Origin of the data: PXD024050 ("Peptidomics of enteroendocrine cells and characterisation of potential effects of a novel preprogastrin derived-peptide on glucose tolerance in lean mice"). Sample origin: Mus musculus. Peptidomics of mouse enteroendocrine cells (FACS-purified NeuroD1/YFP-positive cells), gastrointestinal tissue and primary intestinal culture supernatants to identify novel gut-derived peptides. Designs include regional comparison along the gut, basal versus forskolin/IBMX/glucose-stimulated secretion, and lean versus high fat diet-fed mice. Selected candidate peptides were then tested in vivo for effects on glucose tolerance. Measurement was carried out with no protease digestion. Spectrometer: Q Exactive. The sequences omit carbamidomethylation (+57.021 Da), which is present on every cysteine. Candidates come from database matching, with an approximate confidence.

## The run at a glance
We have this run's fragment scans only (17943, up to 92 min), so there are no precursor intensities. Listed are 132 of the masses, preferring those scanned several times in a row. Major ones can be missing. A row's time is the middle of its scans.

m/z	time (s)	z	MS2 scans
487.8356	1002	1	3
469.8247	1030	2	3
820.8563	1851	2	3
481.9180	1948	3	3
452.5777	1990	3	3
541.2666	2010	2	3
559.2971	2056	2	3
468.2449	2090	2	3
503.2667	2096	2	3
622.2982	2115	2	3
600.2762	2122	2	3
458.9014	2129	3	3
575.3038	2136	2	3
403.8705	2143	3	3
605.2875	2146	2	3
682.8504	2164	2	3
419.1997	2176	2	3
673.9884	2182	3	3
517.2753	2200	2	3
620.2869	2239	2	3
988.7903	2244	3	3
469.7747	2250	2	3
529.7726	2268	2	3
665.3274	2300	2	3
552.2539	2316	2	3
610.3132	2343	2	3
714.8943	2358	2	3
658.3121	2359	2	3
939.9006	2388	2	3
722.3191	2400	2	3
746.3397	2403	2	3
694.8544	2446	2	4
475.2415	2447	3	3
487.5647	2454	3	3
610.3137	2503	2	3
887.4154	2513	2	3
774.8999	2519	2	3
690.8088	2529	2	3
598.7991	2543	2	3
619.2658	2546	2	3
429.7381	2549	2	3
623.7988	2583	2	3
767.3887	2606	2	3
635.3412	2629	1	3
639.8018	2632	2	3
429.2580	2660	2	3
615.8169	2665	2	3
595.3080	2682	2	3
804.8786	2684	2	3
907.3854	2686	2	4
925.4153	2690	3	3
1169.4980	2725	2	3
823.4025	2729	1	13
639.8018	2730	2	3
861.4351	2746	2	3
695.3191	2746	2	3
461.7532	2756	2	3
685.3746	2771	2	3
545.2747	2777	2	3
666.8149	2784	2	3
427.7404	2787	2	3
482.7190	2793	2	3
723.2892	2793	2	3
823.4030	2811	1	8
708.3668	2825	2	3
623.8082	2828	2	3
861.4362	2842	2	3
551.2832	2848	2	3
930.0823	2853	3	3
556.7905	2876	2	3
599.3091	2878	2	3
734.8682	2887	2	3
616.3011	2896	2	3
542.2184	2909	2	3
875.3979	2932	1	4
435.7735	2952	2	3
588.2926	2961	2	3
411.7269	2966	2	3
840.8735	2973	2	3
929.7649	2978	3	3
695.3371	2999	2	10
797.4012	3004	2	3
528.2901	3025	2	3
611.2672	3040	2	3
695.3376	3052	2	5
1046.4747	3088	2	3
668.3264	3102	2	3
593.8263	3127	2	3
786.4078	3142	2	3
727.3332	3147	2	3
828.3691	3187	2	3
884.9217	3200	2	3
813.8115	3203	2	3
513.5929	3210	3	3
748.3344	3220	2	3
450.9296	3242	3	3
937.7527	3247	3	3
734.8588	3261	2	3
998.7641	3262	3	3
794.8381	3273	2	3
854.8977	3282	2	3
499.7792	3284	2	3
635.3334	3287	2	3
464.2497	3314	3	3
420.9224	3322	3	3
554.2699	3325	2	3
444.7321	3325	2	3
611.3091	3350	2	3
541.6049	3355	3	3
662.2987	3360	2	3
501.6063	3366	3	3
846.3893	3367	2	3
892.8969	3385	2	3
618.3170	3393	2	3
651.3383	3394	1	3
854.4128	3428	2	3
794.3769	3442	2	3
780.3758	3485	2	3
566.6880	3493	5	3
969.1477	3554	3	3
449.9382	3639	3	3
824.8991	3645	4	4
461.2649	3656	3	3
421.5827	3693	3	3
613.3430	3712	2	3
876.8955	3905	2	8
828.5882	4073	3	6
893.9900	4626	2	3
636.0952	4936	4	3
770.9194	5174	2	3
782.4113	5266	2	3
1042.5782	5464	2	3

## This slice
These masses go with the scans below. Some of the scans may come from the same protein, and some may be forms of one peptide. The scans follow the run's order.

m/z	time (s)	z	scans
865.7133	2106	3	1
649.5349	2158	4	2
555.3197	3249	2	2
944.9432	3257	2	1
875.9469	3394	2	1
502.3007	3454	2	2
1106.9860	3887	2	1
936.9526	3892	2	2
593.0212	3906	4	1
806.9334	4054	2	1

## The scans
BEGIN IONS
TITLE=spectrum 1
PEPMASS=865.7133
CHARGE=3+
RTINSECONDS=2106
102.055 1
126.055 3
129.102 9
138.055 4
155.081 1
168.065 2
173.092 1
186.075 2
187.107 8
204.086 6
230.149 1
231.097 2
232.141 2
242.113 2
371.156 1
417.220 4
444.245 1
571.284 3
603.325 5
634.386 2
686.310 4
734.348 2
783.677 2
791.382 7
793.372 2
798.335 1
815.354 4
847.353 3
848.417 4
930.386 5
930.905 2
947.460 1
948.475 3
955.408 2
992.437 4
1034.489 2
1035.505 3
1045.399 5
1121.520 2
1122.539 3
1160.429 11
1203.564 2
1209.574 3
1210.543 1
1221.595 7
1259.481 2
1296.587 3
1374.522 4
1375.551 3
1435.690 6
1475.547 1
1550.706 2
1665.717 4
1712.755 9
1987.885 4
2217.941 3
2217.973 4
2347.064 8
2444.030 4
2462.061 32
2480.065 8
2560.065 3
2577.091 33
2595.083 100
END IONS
Top hit: RVAEDDEDDDVDTKKQKTEEDD (99%)
Interpreted peaks:
| m/z | ion |
|---|---|
| 102.055 | Imm-E |
| 444.245 | int VDTK |
| 571.284 | b5 |
| 686.310 | b6 |
| 798.335 | b7-NH3 |
| 815.354 | b7 |
| 930.386 | b8 |
| 955.408 | y16++ |
| 992.437 | y8 |
| 1045.399 | b9 |
| 1160.429 | b10 |
| 1203.564 | y10-H2O |
| 1221.595 | y10 |
| 1259.481 | b11 |
| 1374.522 | b12 |
| 1435.690 | y12 |
| 1550.706 | y13 |
| 1665.717 | y14 |
| 1987.885 | b17 |
| 2217.973 | b19 |
| 2347.064 | b20 |
| 2444.030 | b21-H2O |
| 2462.061 | b21 |

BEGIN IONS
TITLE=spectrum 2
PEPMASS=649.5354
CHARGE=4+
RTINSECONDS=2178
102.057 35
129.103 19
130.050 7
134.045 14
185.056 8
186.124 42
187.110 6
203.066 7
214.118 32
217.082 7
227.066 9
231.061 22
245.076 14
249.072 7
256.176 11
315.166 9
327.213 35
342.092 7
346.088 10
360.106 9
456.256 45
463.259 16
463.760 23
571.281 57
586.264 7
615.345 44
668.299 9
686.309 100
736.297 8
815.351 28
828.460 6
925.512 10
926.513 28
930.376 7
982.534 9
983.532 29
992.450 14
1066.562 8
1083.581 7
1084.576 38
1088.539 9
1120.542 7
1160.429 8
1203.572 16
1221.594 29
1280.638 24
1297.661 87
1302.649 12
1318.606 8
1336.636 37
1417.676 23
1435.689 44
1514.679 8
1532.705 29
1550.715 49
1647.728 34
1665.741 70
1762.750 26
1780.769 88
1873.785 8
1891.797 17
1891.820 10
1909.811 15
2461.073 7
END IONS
The same neutral mass as scan 1, in a different charge state. Recurring here: that scan's b7, b8, b10, y8, y10, y12, y13 and y14.
Top hit: RVAEDDEDDDVDTKKQKTEEDD (99%)
Interpreted peaks:
| m/z | ion |
|---|---|
| 134.045 | y1 |
| 217.082 | int DT |
| 227.066 | int ED-H2O |
| 231.061 | y2-H2O |
| 245.076 | int ED |
| 249.072 | y2 |
| 256.176 | b2 |
| 327.213 | b3 |
| 346.088 | int DDD |
| 360.106 | y3-H2O |
| 456.256 | b4 |
| 571.281 | b5 |
| 668.299 | b6-H2O |
| 686.309 | b6 |
| 736.297 | y6 |
| 815.351 | b7 |
| 930.376 | b8 |
| 992.450 | y8 |
| 1120.542 | y9 |
| 1160.429 | b10 |
| 1203.572 | y10-H2O |
| 1221.594 | y10 |
| 1318.606 | y11-H2O |
| 1417.676 | y12-H2O |
| 1435.689 | y12 |
| 1532.705 | y13-H2O |
| 1550.715 | y13 |
| 1647.728 | y14-H2O |
| 1665.741 | y14 |
| 1762.750 | y15-H2O |
| 1780.769 | y15 |
| 1891.797 | y16-H2O |
| 1909.811 | y16 |

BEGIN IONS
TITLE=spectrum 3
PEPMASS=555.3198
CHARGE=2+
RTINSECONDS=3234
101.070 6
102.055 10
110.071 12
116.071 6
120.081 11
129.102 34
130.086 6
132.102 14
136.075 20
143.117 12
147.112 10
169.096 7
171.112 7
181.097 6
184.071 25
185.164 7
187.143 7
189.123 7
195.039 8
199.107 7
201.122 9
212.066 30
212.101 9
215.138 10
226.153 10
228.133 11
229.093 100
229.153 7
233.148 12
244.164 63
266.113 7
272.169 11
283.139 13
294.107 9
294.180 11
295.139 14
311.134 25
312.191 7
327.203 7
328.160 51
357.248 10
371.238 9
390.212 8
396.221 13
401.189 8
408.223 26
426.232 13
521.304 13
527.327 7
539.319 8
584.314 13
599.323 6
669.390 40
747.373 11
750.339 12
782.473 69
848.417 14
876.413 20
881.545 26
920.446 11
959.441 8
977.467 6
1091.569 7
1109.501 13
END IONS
Top hit: NNVINPTLPK (98%)
Interpreted peaks:
| m/z | ion |
|---|---|
| 129.102 | y1-H2O |
| 130.086 | y1-NH3 |
| 147.112 | y1 |
| 171.112 | int PT-CO |
| 181.097 | int PT-H2O |
| 187.143 | int TL-CO |
| 199.107 | int PT |
| 212.066 | b2-NH3 |
| 212.101 | int NP |
| 215.138 | int TL |
| 226.153 | y2-H2O |
| 228.133 | int IN |
| 229.093 | b2 |
| 244.164 | y2 |
| 294.180 | int PTL-H2O |
| 311.134 | b3-NH3 |
| 312.191 | int PTL |
| 327.203 | int NVI |
| 328.160 | b3 |
| 357.248 | y3 |
| 426.232 | int INPT |
| 669.390 | y6 |
| 782.473 | y7 |
| 881.545 | y8 |

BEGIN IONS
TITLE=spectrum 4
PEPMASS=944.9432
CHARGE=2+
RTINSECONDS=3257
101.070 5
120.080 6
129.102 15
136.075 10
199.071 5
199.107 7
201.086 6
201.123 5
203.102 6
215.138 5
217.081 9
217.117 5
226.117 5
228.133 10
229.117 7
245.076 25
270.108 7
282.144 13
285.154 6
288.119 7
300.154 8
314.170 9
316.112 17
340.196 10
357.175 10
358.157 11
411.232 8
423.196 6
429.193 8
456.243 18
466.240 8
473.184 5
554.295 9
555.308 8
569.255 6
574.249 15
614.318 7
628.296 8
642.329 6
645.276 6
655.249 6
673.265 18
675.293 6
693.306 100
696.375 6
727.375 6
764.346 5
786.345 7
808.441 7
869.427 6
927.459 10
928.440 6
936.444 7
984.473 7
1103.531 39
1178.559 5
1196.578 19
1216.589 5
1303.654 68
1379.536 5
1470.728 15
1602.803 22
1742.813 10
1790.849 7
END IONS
Top hit: DEIDEALPNKAPPTYDT (90%)
Interpreted peaks:
| m/z | ion |
|---|---|
| 136.075 | Imm-Y |
| 217.081 | a2 |
| 245.076 | b2 |
| 314.170 | int EAL |
| 316.112 | int DEA |
| 340.196 | int PNK |
| 358.157 | b3 |
| 411.232 | int PNKA |
| 429.193 | int IDEA |
| 473.184 | b4 |
| 574.249 | int PPTYD |
| 655.249 | b6-H2O |
| 673.265 | b6 |
| 675.293 | y6-H2O |
| 693.306 | y6 |
| 764.346 | y7 |
| 786.345 | b7 |
| 936.444 | precursor-NH3++ |
| 1103.531 | y10 |
| 1178.559 | b11-H2O |
| 1196.578 | b11 |

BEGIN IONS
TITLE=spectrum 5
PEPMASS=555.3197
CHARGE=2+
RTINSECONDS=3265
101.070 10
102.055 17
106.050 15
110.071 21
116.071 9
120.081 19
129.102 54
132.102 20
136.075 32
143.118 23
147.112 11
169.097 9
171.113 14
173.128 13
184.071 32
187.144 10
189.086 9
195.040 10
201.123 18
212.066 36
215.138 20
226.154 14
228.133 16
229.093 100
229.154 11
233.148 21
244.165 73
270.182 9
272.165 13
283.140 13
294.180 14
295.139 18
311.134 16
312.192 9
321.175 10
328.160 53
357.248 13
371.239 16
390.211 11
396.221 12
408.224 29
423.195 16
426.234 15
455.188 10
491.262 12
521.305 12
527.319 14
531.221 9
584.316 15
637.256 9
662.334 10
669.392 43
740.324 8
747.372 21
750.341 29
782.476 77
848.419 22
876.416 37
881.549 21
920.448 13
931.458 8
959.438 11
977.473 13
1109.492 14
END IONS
Same precursor as scan 3. Recurring here: scan 3's b2, b3, y1, y2, y3, y6, y7 and y8.
Top hit: NNVINPTLPK (95%)
Interpreted peaks:
| m/z | ion |
|---|---|
| 129.102 | y1-H2O |
| 147.112 | y1 |
| 212.066 | b2-NH3 |
| 226.154 | y2-H2O |
| 229.093 | b2 |
| 244.165 | y2 |
| 294.180 | int PTL-H2O |
| 311.134 | b3-NH3 |
| 312.192 | int PTL |
| 328.160 | b3 |
| 357.248 | y3 |
| 426.234 | int INPT |
| 669.392 | y6 |
| 782.476 | y7 |
| 881.549 | y8 |

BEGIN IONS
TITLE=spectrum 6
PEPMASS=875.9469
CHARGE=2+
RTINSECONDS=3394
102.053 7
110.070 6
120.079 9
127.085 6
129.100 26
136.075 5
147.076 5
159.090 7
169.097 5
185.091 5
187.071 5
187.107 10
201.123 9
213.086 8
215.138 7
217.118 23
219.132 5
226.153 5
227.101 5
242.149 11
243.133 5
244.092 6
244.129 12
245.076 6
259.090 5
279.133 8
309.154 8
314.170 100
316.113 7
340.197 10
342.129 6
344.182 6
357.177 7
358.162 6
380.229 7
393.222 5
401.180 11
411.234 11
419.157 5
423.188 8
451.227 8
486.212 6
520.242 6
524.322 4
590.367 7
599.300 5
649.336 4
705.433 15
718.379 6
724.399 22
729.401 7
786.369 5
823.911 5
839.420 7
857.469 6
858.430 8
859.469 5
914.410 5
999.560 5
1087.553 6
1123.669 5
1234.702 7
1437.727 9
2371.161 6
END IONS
Top hit: LQDEIDEALPNKAPPT (99%)
Interpreted peaks:
| m/z | ion |
|---|---|
| 102.053 | y1-H2O |
| 217.118 | y2 |
| 242.149 | b2 |
| 314.170 | y3 |
| 316.113 | int DEA |
| 340.197 | int PNK |
| 357.177 | b3 |
| 358.162 | int DEI |
| 411.234 | int PNKA |
| 486.212 | b4 |
| 599.300 | b5 |
| 724.399 | y7 |
| 914.410 | b8 |
| 1437.727 | b13 |

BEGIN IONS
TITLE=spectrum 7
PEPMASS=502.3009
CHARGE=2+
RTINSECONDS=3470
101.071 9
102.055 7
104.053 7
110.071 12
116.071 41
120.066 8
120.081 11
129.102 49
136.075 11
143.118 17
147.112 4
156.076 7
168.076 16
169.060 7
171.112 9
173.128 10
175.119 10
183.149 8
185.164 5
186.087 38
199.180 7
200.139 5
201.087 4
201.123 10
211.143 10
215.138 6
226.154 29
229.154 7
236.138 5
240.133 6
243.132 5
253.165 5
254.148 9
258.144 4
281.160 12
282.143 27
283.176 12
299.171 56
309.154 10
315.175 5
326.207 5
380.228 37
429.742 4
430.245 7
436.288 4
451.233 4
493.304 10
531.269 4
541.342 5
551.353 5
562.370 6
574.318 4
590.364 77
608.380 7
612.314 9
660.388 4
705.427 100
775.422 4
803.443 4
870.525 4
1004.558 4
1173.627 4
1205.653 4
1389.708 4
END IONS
Top hit: QGIPGPKPLP (99%)
Interpreted peaks:
| m/z | ion |
|---|---|
| 101.071 | a1 |
| 116.071 | y1 |
| 143.118 | int GI-CO |
| 168.076 | b2-H2O |
| 169.060 | b2-NH3 |
| 171.112 | int GI |
| 186.087 | b2 |
| 211.143 | y2-H2O |
| 226.154 | int PK |
| 229.154 | y2 |
| 281.160 | b3-H2O |
| 282.143 | b3-NH3 |
| 283.176 | int GPK |
| 299.171 | b3 |
| 326.207 | y3 |
| 380.228 | int PGPK |
| 436.288 | y4-H2O |
| 551.353 | y5 |
| 590.364 | int PGPKPL |
| 608.380 | y6 |
| 705.427 | y7 |
| 870.525 | b9-H2O |

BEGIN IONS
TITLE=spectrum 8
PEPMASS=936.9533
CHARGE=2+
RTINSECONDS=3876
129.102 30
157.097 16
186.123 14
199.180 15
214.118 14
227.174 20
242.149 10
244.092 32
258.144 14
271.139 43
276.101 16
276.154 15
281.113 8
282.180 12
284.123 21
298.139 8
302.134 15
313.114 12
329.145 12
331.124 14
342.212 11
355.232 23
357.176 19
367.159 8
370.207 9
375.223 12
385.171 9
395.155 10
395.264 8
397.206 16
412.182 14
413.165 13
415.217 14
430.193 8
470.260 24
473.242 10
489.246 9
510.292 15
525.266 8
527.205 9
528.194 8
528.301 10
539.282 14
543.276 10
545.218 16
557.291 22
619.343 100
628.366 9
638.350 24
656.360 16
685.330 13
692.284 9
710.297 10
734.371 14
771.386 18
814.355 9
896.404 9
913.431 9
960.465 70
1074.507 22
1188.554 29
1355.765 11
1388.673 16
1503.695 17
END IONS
Top hit: GVNVDSLNNPEDPFVEK (99%)
Interpreted peaks:
| m/z | ion |
|---|---|
| 129.102 | a2 |
| 157.097 | b2 |
| 258.144 | y2-H2O |
| 271.139 | b3 |
| 276.154 | y2 |
| 284.123 | int VDS-H2O |
| 302.134 | int VDS |
| 329.145 | int NVD |
| 342.212 | a4 |
| 370.207 | b4 |
| 375.223 | y3 |
| 415.217 | int VDSL |
| 430.193 | int DSLN |
| 473.242 | int PFVE |
| 619.343 | y5 |
| 734.371 | y6 |
| 896.404 | b9-NH3 |
| 913.431 | b9 |
| 960.465 | y8 |
| 1074.507 | y9 |
| 1188.554 | y10 |
| 1388.673 | y12 |
| 1503.695 | y13 |

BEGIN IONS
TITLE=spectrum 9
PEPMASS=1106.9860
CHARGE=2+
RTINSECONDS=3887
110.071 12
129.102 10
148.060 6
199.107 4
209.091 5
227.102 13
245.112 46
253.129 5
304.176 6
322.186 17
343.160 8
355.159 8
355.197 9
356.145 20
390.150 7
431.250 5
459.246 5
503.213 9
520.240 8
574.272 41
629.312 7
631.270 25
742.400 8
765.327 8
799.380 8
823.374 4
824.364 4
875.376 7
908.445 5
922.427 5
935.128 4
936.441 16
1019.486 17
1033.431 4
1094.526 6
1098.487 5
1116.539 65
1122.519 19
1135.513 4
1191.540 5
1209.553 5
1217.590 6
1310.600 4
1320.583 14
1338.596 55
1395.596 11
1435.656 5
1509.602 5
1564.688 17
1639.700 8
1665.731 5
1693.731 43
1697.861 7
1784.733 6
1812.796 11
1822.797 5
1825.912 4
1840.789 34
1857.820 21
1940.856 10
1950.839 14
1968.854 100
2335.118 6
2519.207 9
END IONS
Top hit: ALHHDPQHWSEPEEFQPE (99%)
Interpreted peaks:
| m/z | ion |
|---|---|
| 110.071 | Imm-H |
| 148.060 | y1 |
| 227.102 | y2-H2O |
| 245.112 | y2 |
| 304.176 | b3-H2O |
| 322.186 | b3 |
| 355.159 | y3-H2O |
| 356.145 | y3-NH3 |
| 390.150 | int HHD |
| 431.250 | a4 |
| 459.246 | b4 |
| 503.213 | y4-NH3 |
| 520.240 | y4 |
| 574.272 | b5 |
| 631.270 | y5-H2O |
| 765.327 | int PQHWSE |
| 799.380 | b7 |
| 875.376 | y7 |
| 908.445 | a8 |
| 936.441 | b8 |
| 1094.526 | a9 |
| 1122.519 | b9 |
| 1191.540 | b10-H2O |
| 1209.553 | b10 |
| 1310.600 | a11 |
| 1320.583 | b11-H2O |
| 1338.596 | b11 |
| 1435.656 | b12 |
| 1564.688 | b13 |
| 1639.700 | y13 |
| 1665.731 | a14 |
| 1693.731 | b14 |
| 1812.796 | a15 |
| 1822.797 | b15-H2O |
| 1840.789 | b15 |
| 1940.856 | a16 |
| 1950.839 | b16-H2O |
| 1968.854 | b16 |

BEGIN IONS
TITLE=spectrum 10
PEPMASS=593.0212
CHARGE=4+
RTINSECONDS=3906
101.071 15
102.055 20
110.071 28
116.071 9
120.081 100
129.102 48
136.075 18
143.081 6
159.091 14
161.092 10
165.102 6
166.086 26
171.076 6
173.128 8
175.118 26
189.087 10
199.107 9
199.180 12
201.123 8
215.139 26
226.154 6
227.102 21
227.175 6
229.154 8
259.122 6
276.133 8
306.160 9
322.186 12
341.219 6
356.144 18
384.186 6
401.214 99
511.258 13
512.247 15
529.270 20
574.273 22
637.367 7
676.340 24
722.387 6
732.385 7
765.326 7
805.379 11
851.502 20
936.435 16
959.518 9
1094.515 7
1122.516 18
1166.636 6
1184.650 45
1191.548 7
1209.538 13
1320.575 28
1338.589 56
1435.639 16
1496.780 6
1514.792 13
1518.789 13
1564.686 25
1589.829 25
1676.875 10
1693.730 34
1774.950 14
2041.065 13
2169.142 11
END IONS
Relative to scan 9, this peptide measures about 156.10 Da heavier. The peaks in common include that scan's b5, b8, b9, b10, b11, b12, b13 and b14. Shifted by that mass: scan 9's y2 to 401.214 (y3 here), y4 to 676.340 (y5 here).
Top hit: ALHHDPQHWSEPEEFQPER (99%)
Interpreted peaks:
| m/z | ion |
|---|---|
| 101.071 | Imm-Q |
| 102.055 | Imm-E |
| 110.071 | Imm-H |
| 120.081 | Imm-F |
| 159.091 | Imm-W |
| 175.118 | y1 |
| 199.107 | int EP-CO |
| 227.102 | int EP |
| 276.133 | int FQ |
| 322.186 | b3 |
| 356.144 | int EPE |
| 384.186 | y3-NH3 |
| 401.214 | y3 |
| 511.258 | y4-H2O |
| 512.247 | y4-NH3 |
| 529.270 | y4 |
| 574.273 | b5 |
| 676.340 | y5 |
| 765.326 | int PQHWSE |
| 805.379 | y6 |
| 936.435 | b8 |
| 1094.515 | a9 |
| 1122.516 | b9 |
| 1191.548 | b10-H2O |
| 1209.538 | b10 |
| 1320.575 | b11-H2O |
| 1338.589 | b11 |
| 1435.639 | b12 |
| 1564.686 | b13 |
| 1693.730 | b14 |

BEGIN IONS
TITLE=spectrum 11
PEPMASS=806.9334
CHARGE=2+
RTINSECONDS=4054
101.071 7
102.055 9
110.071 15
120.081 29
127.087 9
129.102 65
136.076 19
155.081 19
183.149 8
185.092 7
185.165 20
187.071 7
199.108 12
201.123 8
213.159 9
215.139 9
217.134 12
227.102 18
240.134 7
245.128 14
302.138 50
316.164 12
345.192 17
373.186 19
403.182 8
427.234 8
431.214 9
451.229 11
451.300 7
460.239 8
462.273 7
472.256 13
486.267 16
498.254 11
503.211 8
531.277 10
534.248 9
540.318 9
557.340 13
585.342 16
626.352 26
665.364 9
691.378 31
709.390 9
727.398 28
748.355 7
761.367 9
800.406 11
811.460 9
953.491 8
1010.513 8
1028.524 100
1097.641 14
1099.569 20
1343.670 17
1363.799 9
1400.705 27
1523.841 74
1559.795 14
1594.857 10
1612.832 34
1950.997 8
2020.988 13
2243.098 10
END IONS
Top hit: LVGPFAPGITEKTPEG (99%)
Interpreted peaks:
| m/z | ion |
|---|---|
| 102.055 | Imm-E |
| 120.081 | Imm-F |
| 185.165 | a2 |
| 187.071 | y2-H2O |
| 213.159 | b2 |
| 302.138 | y3 |
| 316.164 | int PFA |
| 373.186 | int GPFA |
| 403.182 | y4 |
| 460.239 | int TEKT |
| 498.254 | int PGITE |
| 531.277 | y5 |
| 557.340 | a6 |
| 585.342 | b6 |
| 626.352 | int PGITEK |
| 761.367 | y7 |
| 1010.513 | y10-H2O |
| 1028.524 | y10 |
| 1099.569 | y11 |
| 1400.705 | y14 |

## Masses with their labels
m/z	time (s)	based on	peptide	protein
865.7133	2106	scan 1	RVAEDDEDDDVDTKKQKTEEDD	Ptma
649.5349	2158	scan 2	RVAEDDEDDDVDTKKQKTEEDD	Ptma
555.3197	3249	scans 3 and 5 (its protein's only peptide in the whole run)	NNVINPTLPK	Pnlip (rests on one peptide)
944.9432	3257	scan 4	DEIDEALPNKAPPTYDT	Cyp3a11
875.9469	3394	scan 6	LQDEIDEALPNKAPPT	Cyp3a11
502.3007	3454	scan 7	QGIPGPKPLP	Cyp3a11 (or a close relative)
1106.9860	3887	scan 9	ALHHDPQHWSEPEEFQPE	Cyp3a11
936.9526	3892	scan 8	GVNVDSLNNPEDPFVEK	Cyp3a11 (or a close relative)
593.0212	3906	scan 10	ALHHDPQHWSEPEEFQPER	Cyp3a11
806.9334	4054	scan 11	LVGPFAPGITEKTPEG	Plin3

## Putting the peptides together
- Scans 4, 6, 7, 8, 9 and 10: 6 peptides of Cytochrome P450 3A11 (Cyp3a11, Q64459). These scans cover residues 36-45, 190-206, 332-350 and 401-419 of its 504 residues. 2 of the peptides could also come from a close relative.